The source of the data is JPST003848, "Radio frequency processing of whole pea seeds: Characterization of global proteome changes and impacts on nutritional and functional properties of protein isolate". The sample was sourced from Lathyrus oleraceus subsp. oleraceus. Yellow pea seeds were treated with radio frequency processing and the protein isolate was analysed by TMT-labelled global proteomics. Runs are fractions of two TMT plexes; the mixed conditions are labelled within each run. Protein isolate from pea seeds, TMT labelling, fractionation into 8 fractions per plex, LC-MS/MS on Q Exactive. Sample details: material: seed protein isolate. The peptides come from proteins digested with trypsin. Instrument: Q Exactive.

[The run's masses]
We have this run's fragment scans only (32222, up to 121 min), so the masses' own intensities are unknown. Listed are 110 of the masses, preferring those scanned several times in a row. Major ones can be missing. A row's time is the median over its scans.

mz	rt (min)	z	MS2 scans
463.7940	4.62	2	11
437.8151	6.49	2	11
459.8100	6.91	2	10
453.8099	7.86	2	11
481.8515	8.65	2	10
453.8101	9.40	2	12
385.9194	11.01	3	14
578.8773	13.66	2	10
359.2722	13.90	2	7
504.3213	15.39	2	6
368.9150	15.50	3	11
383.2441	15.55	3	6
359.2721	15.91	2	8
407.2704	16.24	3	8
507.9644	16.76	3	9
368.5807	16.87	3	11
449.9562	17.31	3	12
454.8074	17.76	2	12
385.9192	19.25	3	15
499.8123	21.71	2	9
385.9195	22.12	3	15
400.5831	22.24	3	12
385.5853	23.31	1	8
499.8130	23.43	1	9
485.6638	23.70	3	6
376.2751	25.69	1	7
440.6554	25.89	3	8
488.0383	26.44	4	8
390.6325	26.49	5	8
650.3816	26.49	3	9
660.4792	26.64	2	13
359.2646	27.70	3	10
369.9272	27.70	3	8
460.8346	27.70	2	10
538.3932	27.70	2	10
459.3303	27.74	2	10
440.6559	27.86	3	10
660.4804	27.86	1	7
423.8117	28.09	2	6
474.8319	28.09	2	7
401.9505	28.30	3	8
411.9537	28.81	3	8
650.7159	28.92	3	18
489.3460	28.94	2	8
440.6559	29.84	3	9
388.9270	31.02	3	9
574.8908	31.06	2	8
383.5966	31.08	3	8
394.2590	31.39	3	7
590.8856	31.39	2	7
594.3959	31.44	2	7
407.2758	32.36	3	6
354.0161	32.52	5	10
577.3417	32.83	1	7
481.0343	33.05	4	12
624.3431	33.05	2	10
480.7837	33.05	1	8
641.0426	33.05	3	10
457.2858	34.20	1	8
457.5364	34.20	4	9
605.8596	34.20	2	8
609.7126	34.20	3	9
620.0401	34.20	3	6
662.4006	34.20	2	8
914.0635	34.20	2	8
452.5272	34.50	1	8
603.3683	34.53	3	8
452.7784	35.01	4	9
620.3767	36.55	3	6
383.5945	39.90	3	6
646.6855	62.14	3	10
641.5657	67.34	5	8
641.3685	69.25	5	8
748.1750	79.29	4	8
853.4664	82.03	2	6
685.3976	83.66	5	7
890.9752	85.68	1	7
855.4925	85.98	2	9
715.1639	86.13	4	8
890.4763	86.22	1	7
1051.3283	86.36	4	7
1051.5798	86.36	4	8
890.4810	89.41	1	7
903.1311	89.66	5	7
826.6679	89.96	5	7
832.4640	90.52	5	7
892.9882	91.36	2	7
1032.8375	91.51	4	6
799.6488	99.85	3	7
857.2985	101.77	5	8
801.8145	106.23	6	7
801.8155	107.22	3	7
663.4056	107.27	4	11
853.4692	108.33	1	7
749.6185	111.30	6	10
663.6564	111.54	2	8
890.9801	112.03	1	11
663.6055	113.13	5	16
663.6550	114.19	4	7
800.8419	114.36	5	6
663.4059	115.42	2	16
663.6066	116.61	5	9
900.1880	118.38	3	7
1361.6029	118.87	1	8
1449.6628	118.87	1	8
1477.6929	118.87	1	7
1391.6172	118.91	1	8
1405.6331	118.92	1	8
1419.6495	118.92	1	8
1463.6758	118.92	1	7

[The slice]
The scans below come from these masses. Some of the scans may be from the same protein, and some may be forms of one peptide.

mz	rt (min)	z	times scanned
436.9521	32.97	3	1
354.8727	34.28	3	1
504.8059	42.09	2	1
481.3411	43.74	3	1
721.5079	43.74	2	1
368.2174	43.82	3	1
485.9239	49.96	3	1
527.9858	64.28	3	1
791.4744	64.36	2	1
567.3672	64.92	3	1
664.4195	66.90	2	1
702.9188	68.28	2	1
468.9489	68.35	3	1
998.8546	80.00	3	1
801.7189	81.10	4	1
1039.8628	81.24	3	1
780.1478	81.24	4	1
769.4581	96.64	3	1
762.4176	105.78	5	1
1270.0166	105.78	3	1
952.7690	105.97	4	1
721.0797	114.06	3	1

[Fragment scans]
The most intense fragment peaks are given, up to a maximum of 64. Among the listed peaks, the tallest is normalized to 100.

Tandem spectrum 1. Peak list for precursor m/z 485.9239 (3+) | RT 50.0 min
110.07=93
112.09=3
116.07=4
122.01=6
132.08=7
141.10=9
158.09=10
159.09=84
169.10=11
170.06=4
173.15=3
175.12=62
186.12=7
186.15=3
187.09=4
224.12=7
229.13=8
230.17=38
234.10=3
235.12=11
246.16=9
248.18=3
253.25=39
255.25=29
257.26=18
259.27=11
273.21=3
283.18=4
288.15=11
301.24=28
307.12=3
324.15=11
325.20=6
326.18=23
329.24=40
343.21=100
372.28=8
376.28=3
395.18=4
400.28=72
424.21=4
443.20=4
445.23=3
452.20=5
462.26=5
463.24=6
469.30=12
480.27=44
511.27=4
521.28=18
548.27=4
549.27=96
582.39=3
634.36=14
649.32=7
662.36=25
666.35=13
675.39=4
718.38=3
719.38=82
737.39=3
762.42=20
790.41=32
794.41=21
Leading candidate: [+229.1629]-VAC[+45.9877]IGAWHPAR
Estimated confidence: 0.90
Protein: 60S ribosomal protein L3 (KIW84_065169, A0A9D4WFY5)
Fragment ions:
* 110.07 = imm H
* 112.09 = imm R-NH3
* 141.10 = int PA-CO
* 158.09 = y1-NH3
* 159.09 = imm W
* 169.10 = int PA
* 175.12 = y1
* 229.13 = y2-NH3
* 230.17 = tag ion
* 235.12 = int HP
* 246.16 = y2
* 301.24 = a1
* 324.15 = int WH
* 325.20 = y3-H2O
* 326.18 = y3-NH3
* 329.24 = b1
* 343.21 = y3
* 372.28 = a2
* 395.18 = int AWH
* 400.28 = b2
* 452.20 = int GAWH
* 462.26 = y4-H2O
* 463.24 = y4-NH3
* 480.27 = y4
* 521.28 = a3
* 548.27 = b8-H2O^2+
* 549.27 = b3
* 634.36 = a4
* 649.32 = y5-NH3
* 662.36 = b4
* 666.35 = y5
* 719.38 = b5
* 737.39 = y6
* 762.42 = a6
* 790.41 = b6
* 794.41 = y7

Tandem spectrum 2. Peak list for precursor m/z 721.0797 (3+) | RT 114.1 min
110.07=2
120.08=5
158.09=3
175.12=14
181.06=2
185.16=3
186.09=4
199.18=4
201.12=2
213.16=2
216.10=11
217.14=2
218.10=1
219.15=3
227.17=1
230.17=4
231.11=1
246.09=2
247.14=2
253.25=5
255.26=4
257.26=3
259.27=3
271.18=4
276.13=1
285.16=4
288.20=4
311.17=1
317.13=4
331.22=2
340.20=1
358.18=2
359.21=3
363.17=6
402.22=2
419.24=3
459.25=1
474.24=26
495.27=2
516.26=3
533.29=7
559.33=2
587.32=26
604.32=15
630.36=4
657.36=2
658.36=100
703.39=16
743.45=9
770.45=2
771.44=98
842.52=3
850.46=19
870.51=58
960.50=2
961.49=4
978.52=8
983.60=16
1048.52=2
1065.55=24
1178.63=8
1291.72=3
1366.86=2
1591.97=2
Leading candidate: [TMT6plex]-EDIAIVLISQFVANMIR
Estimated confidence: 0.99
Protein: V-type proton ATPase subunit F (KIW84_072197, A0A9D4VMC4)
Fragment ions:
* 120.08 = imm F
* 158.09 = y1-NH3
* 175.12 = y1
* 185.16 = int IV-CO
* 186.09 = int AN
* 199.18 = int LI-CO
* 201.12 = int IS
* 213.16 = int IV
* 216.10 = int SQ
* 218.10 = int NM-CO
* 219.15 = int FV-CO
* 227.17 = int LI
* 230.17 = tag ion
* 246.09 = int NM
* 247.14 = int FV
* 271.18 = y2-NH3
* 276.13 = int QF
* 285.16 = int VAN
* 288.20 = y2
* 317.13 = int ANM
* 331.22 = a1
* 359.21 = b1
* 363.17 = int SQF
* 402.22 = y3-NH3
* 419.24 = y3
* 474.24 = b2
* 516.26 = y4-NH3
* 533.29 = y4
* 559.33 = a3
* 587.32 = b3
* 604.32 = y5
* 630.36 = a4
* 658.36 = b4
* 703.39 = y6
* 743.45 = a5
* 771.44 = b5
* 842.52 = a6
* 850.46 = y7
* 870.51 = b6
* 961.49 = y8-NH3
* 978.52 = y8
* 983.60 = b7
* 1048.52 = y9-NH3
* 1065.55 = y9
* 1178.63 = y10
* 1291.72 = y11

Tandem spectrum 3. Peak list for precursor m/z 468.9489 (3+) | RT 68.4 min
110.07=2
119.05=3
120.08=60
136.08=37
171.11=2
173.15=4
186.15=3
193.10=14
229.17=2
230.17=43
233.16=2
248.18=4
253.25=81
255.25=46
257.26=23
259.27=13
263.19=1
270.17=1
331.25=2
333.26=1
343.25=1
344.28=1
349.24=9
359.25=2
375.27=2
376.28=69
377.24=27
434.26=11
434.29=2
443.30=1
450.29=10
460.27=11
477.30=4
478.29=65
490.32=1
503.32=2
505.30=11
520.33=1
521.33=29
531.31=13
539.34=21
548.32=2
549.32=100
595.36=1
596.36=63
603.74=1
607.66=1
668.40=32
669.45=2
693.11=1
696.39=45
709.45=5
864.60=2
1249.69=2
Leading candidate: [TMT6plex]-FTAFLGYK[TMT6plex]
Estimated confidence: 0.99
Protein: 60S ribosomal protein L3 (KIW84_065169, A0A9D4WFY5)
Fragment ions:
* 120.08 = imm F
* 136.08 = imm Y
* 171.11 = int LG
* 230.17 = tag ion
* 270.17 = y2^2+
* 349.24 = a1
* 359.25 = y1-NH3
* 376.28 = y1
* 377.24 = b1
* 450.29 = a2
* 460.27 = b2-H2O
* 478.29 = b2
* 521.33 = a3
* 531.31 = b3-H2O
* 539.34 = y2
* 549.32 = b3
* 596.36 = y3
* 668.40 = a4
* 696.39 = b4
* 709.45 = y4

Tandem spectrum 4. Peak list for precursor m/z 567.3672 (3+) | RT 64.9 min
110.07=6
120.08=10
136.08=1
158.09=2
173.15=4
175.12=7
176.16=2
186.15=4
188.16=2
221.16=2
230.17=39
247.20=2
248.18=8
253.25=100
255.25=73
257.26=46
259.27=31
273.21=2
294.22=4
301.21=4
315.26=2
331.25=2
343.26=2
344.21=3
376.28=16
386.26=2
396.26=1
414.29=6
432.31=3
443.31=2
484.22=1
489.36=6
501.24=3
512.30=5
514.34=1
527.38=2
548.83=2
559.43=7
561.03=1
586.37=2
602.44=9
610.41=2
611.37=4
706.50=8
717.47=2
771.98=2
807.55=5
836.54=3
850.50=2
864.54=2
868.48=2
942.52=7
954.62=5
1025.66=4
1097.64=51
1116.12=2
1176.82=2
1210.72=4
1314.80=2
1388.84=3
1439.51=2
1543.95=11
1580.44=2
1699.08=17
Leading candidate: [TMT6plex]-K[TMT6plex]FTFDLLK[TMT6plex] isolated at M+1
Estimated confidence: 0.99
Protein: Saccharopine dehydrogenase (NAD(+), L-glutamate-forming) (KIW84_040717, A0A9D4XAT3)
Fragment ions:
* 120.08 = imm F
* 230.17 = tag ion
* 294.22 = b1^2+
* 376.28 = y1
* 489.36 = y2
* 559.43 = a1
* 561.03 = precursor-H2O^3+
* 602.44 = y3
* 706.50 = a2
* 717.47 = y4
* 807.55 = a3
* 864.54 = y5
* 1097.64 = b5
* 1210.72 = b6
* 1699.08 = precursor

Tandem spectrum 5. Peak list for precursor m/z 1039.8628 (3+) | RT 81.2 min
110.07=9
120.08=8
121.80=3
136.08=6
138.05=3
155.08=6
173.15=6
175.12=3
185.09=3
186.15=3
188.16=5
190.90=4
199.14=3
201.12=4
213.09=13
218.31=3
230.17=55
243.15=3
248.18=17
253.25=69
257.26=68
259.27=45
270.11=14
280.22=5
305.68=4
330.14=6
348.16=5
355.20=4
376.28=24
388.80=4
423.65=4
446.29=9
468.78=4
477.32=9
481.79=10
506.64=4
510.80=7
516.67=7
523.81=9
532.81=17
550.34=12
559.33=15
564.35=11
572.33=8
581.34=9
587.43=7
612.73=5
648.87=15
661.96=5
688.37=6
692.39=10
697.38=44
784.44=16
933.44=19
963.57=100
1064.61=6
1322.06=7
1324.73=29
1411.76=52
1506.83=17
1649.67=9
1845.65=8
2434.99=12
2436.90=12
Leading candidate: [+229.1629]-K[+229.1629]FGGDTPYSIMFGPDIC[+45.9877]GYSTK[+229.1629]
Estimated confidence: 0.90
Protein: Calreticulin (KIW84_064128, A0A9D4WAS3)
Fragment ions:
* 120.08 = imm F
* 136.08 = imm Y
* 155.08 = int GP
* 185.09 = int PD-CO
* 201.12 = int SI
* 213.09 = int PD
* 230.17 = tag ion
* 270.11 = int GPD
* 330.14 = int PYS-H2O
* 348.16 = int PYS
* 376.28 = y1
* 477.32 = y2
* 523.81 = b6-H2O^2+
* 532.81 = b6^2+
* 564.35 = y3
* 572.33 = b7-H2O^2+
* 581.34 = b7^2+
* 587.43 = b1
* 697.38 = b9-H2O^2+
* 784.44 = y5
* 933.44 = y6
* 963.57 = b5
* 1064.61 = b6
* 1324.73 = b8
* 1411.76 = b9
* 1506.83 = b10-H2O

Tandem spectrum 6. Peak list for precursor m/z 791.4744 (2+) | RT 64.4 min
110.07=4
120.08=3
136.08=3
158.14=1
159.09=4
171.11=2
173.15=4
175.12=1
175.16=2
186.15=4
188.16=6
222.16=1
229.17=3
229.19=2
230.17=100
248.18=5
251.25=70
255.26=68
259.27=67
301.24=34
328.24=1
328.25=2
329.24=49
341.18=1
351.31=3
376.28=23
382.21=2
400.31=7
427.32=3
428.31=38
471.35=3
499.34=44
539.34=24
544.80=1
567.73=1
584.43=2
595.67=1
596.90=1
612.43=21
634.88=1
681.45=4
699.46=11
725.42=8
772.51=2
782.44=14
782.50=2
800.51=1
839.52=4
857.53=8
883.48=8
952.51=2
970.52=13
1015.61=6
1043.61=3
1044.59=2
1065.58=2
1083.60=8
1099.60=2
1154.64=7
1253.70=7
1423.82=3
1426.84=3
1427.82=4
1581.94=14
Leading candidate: [TMT6plex]-VVALSTGWYK[TMT6plex]
Estimated confidence: 0.99
Protein: Kiwellin (KIW84_057746, A0A9D5ANB6)
Fragment ions:
* 136.08 = imm Y
* 159.09 = imm W
* 171.11 = int VA
* 230.17 = tag ion
* 301.24 = a1
* 329.24 = b1
* 376.28 = y1
* 400.31 = a2
* 428.31 = b2
* 471.35 = a3
* 499.34 = b3
* 539.34 = y2
* 584.43 = a4
* 612.43 = b4
* 681.45 = b5-H2O
* 699.46 = b5
* 725.42 = y3
* 772.51 = a6
* 782.44 = y4
* 782.50 = b6-H2O
* 800.51 = b6
* 839.52 = b7-H2O
* 857.53 = b7
* 883.48 = y5
* 952.51 = y6-H2O
* 970.52 = y6
* 1015.61 = a8
* 1043.61 = b8
* 1083.60 = y7
* 1154.64 = y8
* 1253.70 = y9
* 1581.94 = precursor

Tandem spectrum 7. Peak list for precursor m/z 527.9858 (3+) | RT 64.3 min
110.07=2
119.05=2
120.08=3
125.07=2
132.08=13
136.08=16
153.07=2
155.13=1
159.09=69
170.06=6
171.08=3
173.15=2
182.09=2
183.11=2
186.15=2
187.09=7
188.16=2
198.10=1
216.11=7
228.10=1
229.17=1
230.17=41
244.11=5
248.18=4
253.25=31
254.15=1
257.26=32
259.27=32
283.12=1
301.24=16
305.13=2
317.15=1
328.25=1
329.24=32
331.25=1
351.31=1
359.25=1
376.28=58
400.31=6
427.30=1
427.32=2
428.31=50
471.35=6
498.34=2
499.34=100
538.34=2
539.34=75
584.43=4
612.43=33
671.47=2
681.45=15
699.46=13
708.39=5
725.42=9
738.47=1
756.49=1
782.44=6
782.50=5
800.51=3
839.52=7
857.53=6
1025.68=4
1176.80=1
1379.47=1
The same neutral mass as scan 6, at another charge and at about the same time. Recurring here: that scan's b4, b5, b6, b7, y1, y2, y3 and y4.
Leading candidate: [TMT6plex]-VVALSTGWYK[TMT6plex]
Estimated confidence: 0.99
Protein: Kiwellin (KIW84_057746, A0A9D5ANB6)
Fragment ions:
* 136.08 = imm Y
* 159.09 = imm W
* 216.11 = int GW-CO
* 230.17 = tag ion
* 244.11 = int GW
* 301.24 = a1
* 329.24 = b1
* 359.25 = y1-NH3
* 376.28 = y1
* 400.31 = a2
* 428.31 = b2
* 471.35 = a3
* 499.34 = b3
* 539.34 = y2
* 584.43 = a4
* 612.43 = b4
* 671.47 = a5
* 681.45 = b5-H2O
* 699.46 = b5
* 708.39 = y3-NH3
* 725.42 = y3
* 782.44 = y4
* 782.50 = b6-H2O
* 800.51 = b6
* 839.52 = b7-H2O
* 857.53 = b7

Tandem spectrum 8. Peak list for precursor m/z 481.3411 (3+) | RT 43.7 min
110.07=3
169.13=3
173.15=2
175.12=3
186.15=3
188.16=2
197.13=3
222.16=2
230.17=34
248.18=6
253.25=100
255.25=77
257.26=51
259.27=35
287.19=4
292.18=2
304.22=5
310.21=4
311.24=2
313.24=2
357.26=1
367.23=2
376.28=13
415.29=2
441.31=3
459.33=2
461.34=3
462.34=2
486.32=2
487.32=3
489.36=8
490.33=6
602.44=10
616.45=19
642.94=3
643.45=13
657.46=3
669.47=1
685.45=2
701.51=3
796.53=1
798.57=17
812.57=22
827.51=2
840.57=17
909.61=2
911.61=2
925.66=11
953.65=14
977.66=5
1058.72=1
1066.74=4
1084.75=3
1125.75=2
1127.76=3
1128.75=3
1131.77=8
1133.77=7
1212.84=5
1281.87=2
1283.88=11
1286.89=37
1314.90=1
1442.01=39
Leading candidate: [TMT6plex]-GK[TMT6plex]PVLLK[TMT6plex]
Estimated confidence: 0.99
Protein: CCHC-type domain-containing protein (KIW84_063955, A0A9D4WBE7)
Fragment ions:
* 230.17 = tag ion
* 287.19 = b1
* 376.28 = y1
* 489.36 = y2
* 602.44 = y3
* 616.45 = a2
* 701.51 = y4
* 798.57 = y5
* 812.57 = a4
* 840.57 = b4
* 925.66 = a5
* 953.65 = b5
* 1066.74 = b6
* 1442.01 = precursor

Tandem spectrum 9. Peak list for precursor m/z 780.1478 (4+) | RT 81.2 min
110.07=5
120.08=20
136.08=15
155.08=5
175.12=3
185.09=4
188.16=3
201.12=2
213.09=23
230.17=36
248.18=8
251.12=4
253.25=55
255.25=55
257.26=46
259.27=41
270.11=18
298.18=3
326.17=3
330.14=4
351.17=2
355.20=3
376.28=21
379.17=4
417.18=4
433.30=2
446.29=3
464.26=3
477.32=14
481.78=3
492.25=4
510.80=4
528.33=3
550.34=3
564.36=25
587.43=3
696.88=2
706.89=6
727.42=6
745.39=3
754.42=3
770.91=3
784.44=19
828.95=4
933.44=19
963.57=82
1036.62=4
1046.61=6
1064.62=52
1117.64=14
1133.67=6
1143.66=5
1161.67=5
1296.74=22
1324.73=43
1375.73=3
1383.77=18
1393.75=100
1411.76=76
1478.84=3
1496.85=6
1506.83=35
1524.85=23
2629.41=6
Same neutral mass as scan 5, at another charge and at about the same time. The peaks in common include scan 5's b6, b8, b9, y1, y2, y3, y5 and y6.
Leading candidate: [+229.1629]-K[+229.1629]FGGDTPYSIMFGPDIC[+45.9877]GYSTK[+229.1629]
Estimated confidence: 0.90
Protein: Calreticulin (KIW84_064128, A0A9D4WAS3)
Fragment ions:
* 120.08 = imm F
* 136.08 = imm Y
* 155.08 = int GP
* 185.09 = int PD-CO
* 201.12 = int SI
* 213.09 = int PD
* 230.17 = tag ion
* 270.11 = int GPD
* 326.17 = int PDI
* 376.28 = y1
* 417.18 = int FGPD
* 477.32 = y2
* 564.36 = y3
* 587.43 = b1
* 727.42 = y4
* 784.44 = y5
* 933.44 = y6
* 963.57 = b5
* 1036.62 = a6
* 1046.61 = b6-H2O
* 1064.62 = b6
* 1133.67 = a7
* 1143.66 = b7-H2O
* 1161.67 = b7
* 1296.74 = a8
* 1324.73 = b8
* 1383.77 = a9
* 1393.75 = b9-H2O
* 1411.76 = b9
* 1496.85 = a10
* 1506.83 = b10-H2O
* 1524.85 = b10

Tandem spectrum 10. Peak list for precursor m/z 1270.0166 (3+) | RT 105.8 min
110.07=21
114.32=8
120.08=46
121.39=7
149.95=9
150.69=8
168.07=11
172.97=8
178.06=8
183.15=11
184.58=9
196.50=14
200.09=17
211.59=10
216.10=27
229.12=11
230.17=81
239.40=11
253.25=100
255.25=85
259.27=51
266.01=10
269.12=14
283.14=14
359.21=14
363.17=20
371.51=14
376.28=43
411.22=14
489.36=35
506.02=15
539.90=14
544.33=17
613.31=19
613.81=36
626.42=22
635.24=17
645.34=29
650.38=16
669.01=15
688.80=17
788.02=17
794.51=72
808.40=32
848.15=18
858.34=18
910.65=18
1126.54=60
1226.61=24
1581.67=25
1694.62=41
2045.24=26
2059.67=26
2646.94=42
Leading candidate: [TMT6plex]-EASQYFGNVLSQFVTNLASATDITNLPAHLK[TMT6plex]
Estimated confidence: 0.90
Protein: Saccharopine dehydrogenase (NAD(+), L-glutamate-forming) (KIW84_040717, A0A9D4XAT3)
Fragment ions:
* 110.07 = imm H
* 120.08 = imm F
* 230.17 = tag ion
* 359.21 = b1
* 363.17 = int SQF
* 376.28 = y1
* 489.36 = y2
* 626.42 = y3
* 645.34 = b4
* 794.51 = y5
* 808.40 = b5
* 1126.54 = b8

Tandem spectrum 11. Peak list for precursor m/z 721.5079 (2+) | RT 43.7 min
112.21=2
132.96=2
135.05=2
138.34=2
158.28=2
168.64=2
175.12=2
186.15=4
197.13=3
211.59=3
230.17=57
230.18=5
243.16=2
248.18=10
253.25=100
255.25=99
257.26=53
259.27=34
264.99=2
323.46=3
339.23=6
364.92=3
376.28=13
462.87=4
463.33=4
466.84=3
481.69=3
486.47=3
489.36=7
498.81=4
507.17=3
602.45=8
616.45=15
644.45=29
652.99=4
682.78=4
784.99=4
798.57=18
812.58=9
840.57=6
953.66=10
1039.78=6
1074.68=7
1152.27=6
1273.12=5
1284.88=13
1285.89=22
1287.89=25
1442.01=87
The same neutral mass as scan 8, at another charge and at about the same time. Recurring here: scan 8's b4, b5, y1, y2, y3 and y5.
Leading candidate: [TMT6plex]-GK[TMT6plex]PVLLK[TMT6plex]
Estimated confidence: 0.90
Protein: CCHC-type domain-containing protein (KIW84_063955, A0A9D4WBE7)
Fragment ions:
* 230.17 = tag ion
* 376.28 = y1
* 489.36 = y2
* 602.45 = y3
* 616.45 = a2
* 644.45 = b2
* 798.57 = y5
* 812.58 = a4
* 840.57 = b4
* 953.66 = b5
* 1442.01 = precursor

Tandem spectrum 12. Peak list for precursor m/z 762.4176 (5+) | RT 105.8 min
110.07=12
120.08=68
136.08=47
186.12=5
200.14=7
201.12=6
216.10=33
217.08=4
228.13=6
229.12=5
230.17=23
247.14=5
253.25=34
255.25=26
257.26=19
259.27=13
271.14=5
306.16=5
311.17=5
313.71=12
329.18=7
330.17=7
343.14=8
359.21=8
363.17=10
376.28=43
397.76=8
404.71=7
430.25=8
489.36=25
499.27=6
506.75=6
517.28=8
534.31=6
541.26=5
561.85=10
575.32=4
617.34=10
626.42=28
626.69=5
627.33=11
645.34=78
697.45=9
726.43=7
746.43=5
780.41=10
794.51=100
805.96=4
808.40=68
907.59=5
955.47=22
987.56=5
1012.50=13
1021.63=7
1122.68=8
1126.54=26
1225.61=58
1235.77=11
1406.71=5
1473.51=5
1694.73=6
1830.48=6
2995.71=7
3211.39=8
The same neutral mass as scan 10, in a different charge state and at about the same time. Recurring here: that scan's b1, b4, b5, b8, y1, y2, y3 and y5.
Leading candidate: [TMT6plex]-EASQYFGNVLSQFVTNLASATDITNLPAHLK[TMT6plex]
Estimated confidence: 0.99
Protein: Saccharopine dehydrogenase (NAD(+), L-glutamate-forming) (KIW84_040717, A0A9D4XAT3)
Fragment ions:
* 110.07 = imm H
* 120.08 = imm F
* 136.08 = imm Y
* 200.14 = int NL-CO
* 201.12 = int LS
* 216.10 = int SQ
* 217.08 = int TD
* 228.13 = int NL
* 229.12 = int DI
* 230.17 = tag ion
* 247.14 = int FV
* 271.14 = int GNV
* 306.16 = int PAH
* 311.17 = int LSQ-H2O
* 313.71 = y3^2+
* 329.18 = int LSQ
* 359.21 = b1
* 363.17 = int SQF
* 376.28 = y1
* 397.76 = y5^2+
* 430.25 = b2
* 489.36 = y2
* 499.27 = b3-H2O
* 517.28 = b3
* 561.85 = y8^2+
* 617.34 = a4
* 626.42 = y3
* 627.33 = b4-H2O
* 645.34 = b4
* 697.45 = y4
* 726.43 = y11^2+
* 780.41 = a5
* 794.51 = y5
* 808.40 = b5
* 907.59 = y6
* 955.47 = b6
* 1012.50 = b7
* 1021.63 = y7
* 1122.68 = y8
* 1126.54 = b8
* 1225.61 = b9
* 1235.77 = y9

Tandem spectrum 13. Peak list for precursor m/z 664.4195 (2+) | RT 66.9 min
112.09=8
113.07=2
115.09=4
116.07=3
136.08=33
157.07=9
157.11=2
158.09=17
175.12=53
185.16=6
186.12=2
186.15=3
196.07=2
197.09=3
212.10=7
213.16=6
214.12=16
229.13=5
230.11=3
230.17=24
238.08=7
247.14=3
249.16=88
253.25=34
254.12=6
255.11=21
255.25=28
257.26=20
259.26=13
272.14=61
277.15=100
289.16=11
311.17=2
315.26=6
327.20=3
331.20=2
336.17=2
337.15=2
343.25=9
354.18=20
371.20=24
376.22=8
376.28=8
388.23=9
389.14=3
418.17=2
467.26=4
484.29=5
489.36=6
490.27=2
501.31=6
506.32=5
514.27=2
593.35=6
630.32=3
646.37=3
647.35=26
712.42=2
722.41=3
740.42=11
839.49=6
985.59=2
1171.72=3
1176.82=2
Leading candidate: [TMT6plex]-LYSFVIK[TMT6plex]
Estimated confidence: 0.90
Protein: CCHC-type domain-containing protein (KIW84_063955, A0A9D4WBE7)
Fragment ions:
* 136.08 = imm Y
* 230.17 = tag ion
* 315.26 = a1
* 343.25 = b1
* 376.28 = y1
* 484.29 = y6-H2O^2+
* 489.36 = y2
* 506.32 = b2
* 593.35 = b3
* 712.42 = a4
* 722.41 = b4-H2O
* 740.42 = b4
* 839.49 = b5
* 985.59 = y6

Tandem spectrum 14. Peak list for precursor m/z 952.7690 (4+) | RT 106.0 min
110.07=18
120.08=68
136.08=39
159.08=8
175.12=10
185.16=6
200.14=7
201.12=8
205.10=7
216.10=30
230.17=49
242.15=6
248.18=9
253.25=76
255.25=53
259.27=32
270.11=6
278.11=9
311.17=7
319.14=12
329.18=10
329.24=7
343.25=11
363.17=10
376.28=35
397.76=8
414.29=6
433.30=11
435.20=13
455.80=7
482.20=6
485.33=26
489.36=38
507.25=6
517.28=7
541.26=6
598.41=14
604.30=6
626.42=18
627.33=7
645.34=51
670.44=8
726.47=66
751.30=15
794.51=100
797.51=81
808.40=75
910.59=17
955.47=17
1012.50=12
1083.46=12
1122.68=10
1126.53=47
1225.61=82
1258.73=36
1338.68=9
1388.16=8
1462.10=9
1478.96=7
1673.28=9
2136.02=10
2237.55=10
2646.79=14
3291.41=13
The same neutral mass as scan 12, at another charge and at about the same time. Recurring here: that scan's b8, b9, y1, y2, y3, y5, y5^2+ and y8.
Leading candidate: [TMT6plex]-EASQYFGNVLSQFVTNLASATDITNLPAHLK[TMT6plex]
Estimated confidence: 0.90
Protein: Saccharopine dehydrogenase (NAD(+), L-glutamate-forming) (KIW84_040717, A0A9D4XAT3)
Fragment ions:
* 110.07 = imm H
* 120.08 = imm F
* 136.08 = imm Y
* 201.12 = int LS
* 205.10 = int FG
* 216.10 = int SQ
* 230.17 = tag ion
* 311.17 = int LSQ-H2O
* 319.14 = int FGN
* 329.18 = int LSQ
* 363.17 = int SQF
* 376.28 = y1
* 397.76 = y5^2+
* 482.20 = int YFGN
* 489.36 = y2
* 517.28 = b3
* 626.42 = y3
* 627.33 = b4-H2O
* 645.34 = b4
* 794.51 = y5
* 808.40 = b5
* 955.47 = b6
* 1012.50 = b7
* 1122.68 = y8
* 1126.53 = b8
* 1225.61 = b9
* 1338.68 = b10
Likely interfering peptide: [TMT6plex]-LAAIQALYNALGFAQANFSNDMER/3 at m/z 953.16, with y1 175.12, b2 414.29, y3 435.20, b3 485.33, b4 598.41, b5 726.47, y6 751.30, b6 797.51, b7 910.59, y9 1083.46, b10 1258.73

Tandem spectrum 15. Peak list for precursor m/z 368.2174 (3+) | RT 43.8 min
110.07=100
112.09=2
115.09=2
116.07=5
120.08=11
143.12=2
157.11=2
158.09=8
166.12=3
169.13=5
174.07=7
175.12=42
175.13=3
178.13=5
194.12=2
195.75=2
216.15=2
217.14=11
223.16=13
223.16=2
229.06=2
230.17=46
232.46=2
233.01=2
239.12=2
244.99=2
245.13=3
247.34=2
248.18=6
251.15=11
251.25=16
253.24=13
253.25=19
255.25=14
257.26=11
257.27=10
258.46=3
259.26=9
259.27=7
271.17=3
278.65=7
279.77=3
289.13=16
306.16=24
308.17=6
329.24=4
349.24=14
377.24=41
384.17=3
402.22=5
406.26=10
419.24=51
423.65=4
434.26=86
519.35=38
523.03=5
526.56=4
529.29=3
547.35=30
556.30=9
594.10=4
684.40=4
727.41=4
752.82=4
Leading candidate: [TMT6plex]-FGIHIMR
Estimated confidence: 0.99
Protein: Alpha-galactosidase (KIW84_071543, A0A9D4ZT98)
Fragment ions:
* 110.07 = imm H
* 112.09 = imm R-NH3
* 120.08 = imm F
* 157.11 = y1-H2O
* 158.09 = y1-NH3
* 175.12 = y1
* 217.14 = int IM-CO
* 223.16 = int IH-CO
* 230.17 = tag ion
* 245.13 = int IM
* 251.15 = int IH
* 278.65 = y4^2+
* 289.13 = y2-NH3
* 306.16 = y2
* 308.17 = int GIH
* 349.24 = a1
* 377.24 = b1
* 402.22 = y3-NH3
* 406.26 = a2
* 419.24 = y3
* 434.26 = b2
* 519.35 = a3
* 547.35 = b3
* 556.30 = y4
* 684.40 = b4

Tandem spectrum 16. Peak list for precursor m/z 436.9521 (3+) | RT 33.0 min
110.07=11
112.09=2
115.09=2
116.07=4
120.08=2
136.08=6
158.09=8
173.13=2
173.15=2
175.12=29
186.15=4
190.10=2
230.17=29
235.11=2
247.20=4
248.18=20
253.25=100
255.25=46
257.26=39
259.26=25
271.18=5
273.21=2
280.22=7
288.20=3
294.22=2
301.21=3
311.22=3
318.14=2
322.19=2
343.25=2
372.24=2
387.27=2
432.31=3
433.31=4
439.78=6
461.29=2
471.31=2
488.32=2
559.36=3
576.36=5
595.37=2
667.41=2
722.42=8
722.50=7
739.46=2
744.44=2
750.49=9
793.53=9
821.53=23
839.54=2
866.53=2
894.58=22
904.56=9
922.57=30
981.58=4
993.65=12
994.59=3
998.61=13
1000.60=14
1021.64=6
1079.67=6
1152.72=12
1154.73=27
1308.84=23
Leading candidate: [TMT6plex]-K[TMT6plex]YATVIR
Estimated confidence: 0.99
Protein: 60S ribosomal protein L3 (KIW84_065169, A0A9D4WFY5)
Fragment ions:
* 112.09 = imm R-NH3
* 136.08 = imm Y
* 158.09 = y1-NH3
* 175.12 = y1
* 230.17 = tag ion
* 271.18 = y2-NH3
* 288.20 = y2
* 294.22 = b1^2+
* 387.27 = y3
* 488.32 = y4
* 559.36 = y5
* 722.42 = y6
* 722.50 = a2
* 750.49 = b2
* 793.53 = a3
* 821.53 = b3
* 894.58 = a4
* 904.56 = b4-H2O
* 922.57 = b4
* 993.65 = a5
* 1021.64 = b5
* 1308.84 = precursor

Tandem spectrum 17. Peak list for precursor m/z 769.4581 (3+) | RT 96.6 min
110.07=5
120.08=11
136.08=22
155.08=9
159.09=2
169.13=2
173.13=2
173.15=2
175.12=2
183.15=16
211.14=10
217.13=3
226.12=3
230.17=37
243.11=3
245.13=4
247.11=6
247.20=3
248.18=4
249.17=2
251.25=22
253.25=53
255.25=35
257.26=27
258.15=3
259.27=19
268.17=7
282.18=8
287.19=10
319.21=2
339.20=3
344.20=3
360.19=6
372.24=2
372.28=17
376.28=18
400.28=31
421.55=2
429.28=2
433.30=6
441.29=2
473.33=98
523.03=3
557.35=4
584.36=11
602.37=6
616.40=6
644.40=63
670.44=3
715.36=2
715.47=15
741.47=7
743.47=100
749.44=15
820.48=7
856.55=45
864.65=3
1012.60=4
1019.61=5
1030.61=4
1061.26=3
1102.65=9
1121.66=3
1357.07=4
Leading candidate: [TMT6plex]-GLPFVLYTVGPLAFEPK[TMT6plex]
Estimated confidence: 0.99
Protein: Uncharacterized protein (KIW84_072957, A0A9D4VPY6)
Fragment ions:
* 120.08 = imm F
* 136.08 = imm Y
* 155.08 = int GP
* 183.15 = int LP-CO
* 211.14 = int LP
* 217.13 = int PF-CO
* 230.17 = tag ion
* 245.13 = int PF
* 258.15 = int TVG
* 268.17 = int GPL
* 282.18 = int PLA
* 287.19 = b1
* 339.20 = int GPLA
* 344.20 = int PFV
* 372.28 = a2
* 376.28 = y1
* 400.28 = b2
* 473.33 = y2
* 584.36 = y3-H2O
* 602.37 = y3
* 616.40 = a4
* 644.40 = b4
* 715.47 = a5
* 743.47 = b5
* 749.44 = y4
* 820.48 = y5
* 856.55 = b6
* 1012.60 = y7-H2O
* 1019.61 = b7
* 1030.61 = y7
* 1102.65 = b8-H2O

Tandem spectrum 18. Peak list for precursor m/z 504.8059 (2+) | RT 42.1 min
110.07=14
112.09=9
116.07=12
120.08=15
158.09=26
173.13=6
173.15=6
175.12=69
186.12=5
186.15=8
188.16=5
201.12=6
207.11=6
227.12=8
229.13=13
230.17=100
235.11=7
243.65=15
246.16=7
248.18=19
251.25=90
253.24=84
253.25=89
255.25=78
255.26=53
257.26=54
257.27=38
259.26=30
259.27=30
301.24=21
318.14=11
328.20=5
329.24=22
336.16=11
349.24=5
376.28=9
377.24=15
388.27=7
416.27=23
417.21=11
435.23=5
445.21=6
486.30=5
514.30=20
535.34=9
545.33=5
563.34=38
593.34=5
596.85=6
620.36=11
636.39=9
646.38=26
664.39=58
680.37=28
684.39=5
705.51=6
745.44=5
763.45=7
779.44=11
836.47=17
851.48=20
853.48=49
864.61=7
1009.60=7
Leading candidate: [TMT6plex]-VSFTVAR
Estimated confidence: 0.99
Protein: 60S ribosomal protein L3 (KIW84_065169, A0A9D4WFY5)
Fragment ions:
* 112.09 = imm R-NH3
* 120.08 = imm F
* 158.09 = y1-NH3
* 175.12 = y1
* 229.13 = y2-NH3
* 230.17 = tag ion
* 246.16 = y2
* 301.24 = a1
* 318.14 = int SFT-H2O
* 328.20 = y3-NH3
* 329.24 = b1
* 336.16 = int SFT
* 388.27 = a2
* 416.27 = b2
* 435.23 = int SFTV
* 535.34 = a3
* 545.33 = b3-H2O
* 563.34 = b3
* 593.34 = y5
* 636.39 = a4
* 646.38 = b4-H2O
* 664.39 = b4
* 680.37 = y6
* 745.44 = b5-H2O
* 763.45 = b5

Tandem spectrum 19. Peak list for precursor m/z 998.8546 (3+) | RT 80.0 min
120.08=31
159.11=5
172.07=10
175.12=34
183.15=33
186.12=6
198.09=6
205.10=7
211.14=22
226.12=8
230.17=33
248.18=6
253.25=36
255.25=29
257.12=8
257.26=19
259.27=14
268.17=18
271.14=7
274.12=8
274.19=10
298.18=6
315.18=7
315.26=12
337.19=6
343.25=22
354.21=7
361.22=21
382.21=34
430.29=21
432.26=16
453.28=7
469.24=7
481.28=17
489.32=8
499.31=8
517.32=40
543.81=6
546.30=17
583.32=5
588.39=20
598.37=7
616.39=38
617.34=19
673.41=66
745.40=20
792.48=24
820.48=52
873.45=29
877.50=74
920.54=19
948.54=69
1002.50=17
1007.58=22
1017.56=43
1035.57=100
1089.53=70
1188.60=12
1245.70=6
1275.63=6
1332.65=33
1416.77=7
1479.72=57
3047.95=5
Leading candidate: [TMT6plex]-LSSVGFGASPLGNVFGSVSEQQANASVR
Estimated confidence: 0.75
Fragment ions:
* 120.08 = imm F
* 172.07 = int GN
* 175.12 = y1
* 183.15 = int PL-CO
* 205.10 = int GF
* 211.14 = int PL
* 230.17 = tag ion
* 257.12 = int QQ
* 268.17 = int PLG
* 271.14 = int GNV
* 274.19 = y2
* 298.18 = int SPL
* 315.26 = a1
* 343.25 = b1
* 361.22 = y3
* 382.21 = int PLGN
* 430.29 = b2
* 432.26 = y4
* 481.28 = int PLGNV
* 489.32 = a3
* 499.31 = b3-H2O
* 517.32 = b3
* 546.30 = y5
* 588.39 = a4
* 598.37 = b4-H2O
* 616.39 = b4
* 617.34 = y6
* 673.41 = b5
* 745.40 = y7
* 792.48 = a6
* 820.48 = b6
* 873.45 = y8
* 877.50 = b7
* 920.54 = a8
* 948.54 = b8
* 1002.50 = y9
* 1007.58 = a9
* 1017.56 = b9-H2O
* 1035.57 = b9
* 1089.53 = y10
* 1188.60 = y11
* 1245.70 = b11
* 1275.63 = y12
* 1332.65 = y13
* 1416.77 = b13
* 1479.72 = y14

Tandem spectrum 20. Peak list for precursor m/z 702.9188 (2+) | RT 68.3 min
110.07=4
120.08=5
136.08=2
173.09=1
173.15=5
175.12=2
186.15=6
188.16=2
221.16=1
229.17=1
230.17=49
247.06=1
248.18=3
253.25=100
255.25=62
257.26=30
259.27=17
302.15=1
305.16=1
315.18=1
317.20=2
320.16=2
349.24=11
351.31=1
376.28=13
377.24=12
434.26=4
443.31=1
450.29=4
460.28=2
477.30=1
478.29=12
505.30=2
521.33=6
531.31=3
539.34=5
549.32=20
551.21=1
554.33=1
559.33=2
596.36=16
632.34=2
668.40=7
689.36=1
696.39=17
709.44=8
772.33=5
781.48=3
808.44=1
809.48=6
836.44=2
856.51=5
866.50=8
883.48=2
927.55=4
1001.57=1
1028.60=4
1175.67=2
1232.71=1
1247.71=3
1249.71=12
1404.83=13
The same neutral mass as scan 3, in a different charge state and at about the same time. Shared peaks include that scan's b1, b2, b3, b4, y1, y2, y3 and y4.
Leading candidate: [TMT6plex]-FTAFLGYK[TMT6plex]
Estimated confidence: 0.99
Protein: 60S ribosomal protein L3 (KIW84_065169, A0A9D4WFY5)
Fragment ions:
* 120.08 = imm F
* 136.08 = imm Y
* 230.17 = tag ion
* 302.15 = int TAF-H2O
* 320.16 = int TAF
* 349.24 = a1
* 376.28 = y1
* 377.24 = b1
* 450.29 = a2
* 460.28 = b2-H2O
* 478.29 = b2
* 521.33 = a3
* 531.31 = b3-H2O
* 539.34 = y2
* 549.32 = b3
* 596.36 = y3
* 668.40 = a4
* 696.39 = b4
* 709.44 = y4
* 781.48 = a5
* 809.48 = b5
* 856.51 = y5
* 866.50 = b6
* 927.55 = y6
* 1028.60 = y7
* 1404.83 = precursor

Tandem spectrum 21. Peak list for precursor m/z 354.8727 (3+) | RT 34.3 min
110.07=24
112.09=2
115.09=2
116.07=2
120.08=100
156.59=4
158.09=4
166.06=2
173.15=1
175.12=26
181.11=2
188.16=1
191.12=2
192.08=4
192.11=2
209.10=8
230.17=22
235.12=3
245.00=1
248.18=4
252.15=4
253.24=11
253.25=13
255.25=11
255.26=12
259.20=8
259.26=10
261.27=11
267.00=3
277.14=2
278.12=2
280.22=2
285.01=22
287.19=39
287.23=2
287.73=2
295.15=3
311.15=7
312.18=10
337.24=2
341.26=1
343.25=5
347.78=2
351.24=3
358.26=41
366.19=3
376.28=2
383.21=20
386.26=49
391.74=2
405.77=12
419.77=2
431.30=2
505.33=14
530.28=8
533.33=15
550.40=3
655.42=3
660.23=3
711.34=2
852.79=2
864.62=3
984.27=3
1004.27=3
Leading candidate: [TMT6plex]-GVFFAHR
Estimated confidence: 0.99
Protein: Tryptophan--tRNA ligase, cytoplasmic (KIW84_046313, A0A9D4XMT4)
Fragment ions:
* 110.07 = imm H
* 112.09 = imm R-NH3
* 120.08 = imm F
* 156.59 = y2^2+
* 158.09 = y1-NH3
* 175.12 = y1
* 181.11 = int AH-CO
* 192.11 = y3^2+
* 209.10 = int AH
* 230.17 = tag ion
* 259.20 = a1
* 287.19 = b1
* 295.15 = y2-NH3
* 312.18 = y2
* 358.26 = a2
* 366.19 = y3-NH3
* 383.21 = y3
* 386.26 = b2
* 505.33 = a3
* 530.28 = y4
* 533.33 = b3

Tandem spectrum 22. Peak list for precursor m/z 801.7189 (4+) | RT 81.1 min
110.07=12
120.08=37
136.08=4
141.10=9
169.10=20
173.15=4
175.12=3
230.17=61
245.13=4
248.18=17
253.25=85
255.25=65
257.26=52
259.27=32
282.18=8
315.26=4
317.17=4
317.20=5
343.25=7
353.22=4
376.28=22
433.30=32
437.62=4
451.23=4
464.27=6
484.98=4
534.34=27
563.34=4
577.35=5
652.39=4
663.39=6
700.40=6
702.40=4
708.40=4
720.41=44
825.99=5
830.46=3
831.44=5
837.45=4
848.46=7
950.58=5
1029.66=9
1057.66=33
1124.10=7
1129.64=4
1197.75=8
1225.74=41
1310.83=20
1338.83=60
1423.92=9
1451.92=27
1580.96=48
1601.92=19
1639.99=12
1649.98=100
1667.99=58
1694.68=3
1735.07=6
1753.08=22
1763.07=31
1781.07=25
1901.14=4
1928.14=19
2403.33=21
Leading candidate: [TMT6plex]-LGYHK[TMT6plex]PALIESLFFPALQGETGK[TMT6plex]
Estimated confidence: 0.99
Protein: Tryptophan--tRNA ligase, cytoplasmic (KIW84_046313, A0A9D4XMT4)
Fragment ions:
* 110.07 = imm H
* 120.08 = imm F
* 136.08 = imm Y
* 141.10 = int PA-CO
* 169.10 = int PA
* 230.17 = tag ion
* 245.13 = int FP
* 282.18 = int PAL
* 315.26 = a1
* 343.25 = b1
* 353.22 = b5^3+
* 376.28 = y1
* 433.30 = y2
* 534.34 = y3
* 563.34 = b3
* 663.39 = y4
* 700.40 = b4
* 702.40 = y5-H2O
* 720.41 = y5
* 830.46 = y6-H2O
* 831.44 = y6-NH3
* 848.46 = y6
* 1029.66 = a5
* 1057.66 = b5
* 1129.64 = y9
* 1197.75 = a7
* 1225.74 = b7
* 1310.83 = a8
* 1338.83 = b8
* 1423.92 = a9
* 1451.92 = b9
* 1580.96 = b10
* 1639.99 = a11
* 1649.98 = b11-H2O
* 1667.99 = b11
* 1753.08 = a12
* 1763.07 = b12-H2O
* 1781.07 = b12
* 1928.14 = b13

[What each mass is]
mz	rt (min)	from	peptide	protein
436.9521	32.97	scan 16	[TMT6plex]-K[TMT6plex]YATVIR	60S ribosomal protein L3 (A0A9D4WFY5)
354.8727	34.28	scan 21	[TMT6plex]-GVFFAHR	Tryptophan--tRNA ligase, cytoplasmic (A0A9D4XMT4)
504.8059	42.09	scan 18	[TMT6plex]-VSFTVAR	60S ribosomal protein L3 (A0A9D4WFY5)
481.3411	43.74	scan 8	[TMT6plex]-GK[TMT6plex]PVLLK[TMT6plex]	CCHC-type domain-containing protein (A0A9D4WBE7)
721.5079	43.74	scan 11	[TMT6plex]-GK[TMT6plex]PVLLK[TMT6plex]	CCHC-type domain-containing protein (A0A9D4WBE7)
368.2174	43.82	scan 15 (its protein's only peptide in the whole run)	[TMT6plex]-FGIHIMR	Alpha-galactosidase (A0A9D4ZT98) (rests on one peptide)
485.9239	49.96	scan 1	[+229.1629]-VAC[+45.9877]IGAWHPAR	60S ribosomal protein L3 (A0A9D4WFY5)
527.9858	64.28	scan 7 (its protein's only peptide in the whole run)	[TMT6plex]-VVALSTGWYK[TMT6plex]	Kiwellin (A0A9D5ANB6) (rests on one peptide)
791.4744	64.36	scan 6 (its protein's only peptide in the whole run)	[TMT6plex]-VVALSTGWYK[TMT6plex]	Kiwellin (A0A9D5ANB6) (rests on one peptide)
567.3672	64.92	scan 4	[TMT6plex]-K[TMT6plex]FTFDLLK[TMT6plex] isolated at M+1	Saccharopine dehydrogenase (NAD(+), L-glutamate-forming) (A0A9D4XAT3)
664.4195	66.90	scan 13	[TMT6plex]-LYSFVIK[TMT6plex]	CCHC-type domain-containing protein (A0A9D4WBE7)
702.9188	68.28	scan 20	[TMT6plex]-FTAFLGYK[TMT6plex]	60S ribosomal protein L3 (A0A9D4WFY5)
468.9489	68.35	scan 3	[TMT6plex]-FTAFLGYK[TMT6plex]	60S ribosomal protein L3 (A0A9D4WFY5)
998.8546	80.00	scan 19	[TMT6plex]-LSSVGFGASPLGNVFGSVSEQQANASVR (uncertain)	-
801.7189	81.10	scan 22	[TMT6plex]-LGYHK[TMT6plex]PALIESLFFPALQGETGK[TMT6plex]	Tryptophan--tRNA ligase, cytoplasmic (A0A9D4XMT4)
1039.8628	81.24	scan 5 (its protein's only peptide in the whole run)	[+229.1629]-K[+229.1629]FGGDTPYSIMFGPDIC[+45.9877]GYSTK[+229.1629]	Calreticulin (A0A9D4WAS3) (rests on one peptide)
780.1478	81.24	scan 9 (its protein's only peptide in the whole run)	[+229.1629]-K[+229.1629]FGGDTPYSIMFGPDIC[+45.9877]GYSTK[+229.1629]	Calreticulin (A0A9D4WAS3) (rests on one peptide)
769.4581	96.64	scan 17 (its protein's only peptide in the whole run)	[TMT6plex]-GLPFVLYTVGPLAFEPK[TMT6plex]	Uncharacterized protein (A0A9D4VPY6) (rests on one peptide)
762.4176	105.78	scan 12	[TMT6plex]-EASQYFGNVLSQFVTNLASATDITNLPAHLK[TMT6plex]	Saccharopine dehydrogenase (NAD(+), L-glutamate-forming) (A0A9D4XAT3)
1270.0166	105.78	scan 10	[TMT6plex]-EASQYFGNVLSQFVTNLASATDITNLPAHLK[TMT6plex]	Saccharopine dehydrogenase (NAD(+), L-glutamate-forming) (A0A9D4XAT3)
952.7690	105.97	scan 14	[TMT6plex]-EASQYFGNVLSQFVTNLASATDITNLPAHLK[TMT6plex]	Saccharopine dehydrogenase (NAD(+), L-glutamate-forming) (A0A9D4XAT3)
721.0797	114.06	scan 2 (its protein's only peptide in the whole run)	[TMT6plex]-EDIAIVLISQFVANMIR	V-type proton ATPase subunit F (A0A9D4VMC4) (rests on one peptide)

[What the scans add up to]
- Scans 1, 3, 16, 18 and 20: 4 peptides of 60S ribosomal protein L3 (KIW84_065169, A0A9D4WFY5). These scans cover residues 43-50, 155-161 and 252-269 of its 389 residues.
- Scans 4, 10, 12 and 14: 2 peptides of Saccharopine dehydrogenase (NAD(+), L-glutamate-forming) (KIW84_040717, A0A9D4XAT3). These scans cover residues 416-446 and 891-898 of its 1068 residues.
- Scans 8, 11 and 13: 2 peptides of CCHC-type domain-containing protein (KIW84_063955, A0A9D4WBE7). These scans cover residues 72-78 and 120-126 of its 227 residues.
- Scans 21 and 22: 2 peptides of Tryptophan--tRNA ligase, cytoplasmic (KIW84_046313, A0A9D4XMT4). These scans cover residues 67-73 and 257-279 of its 401 residues.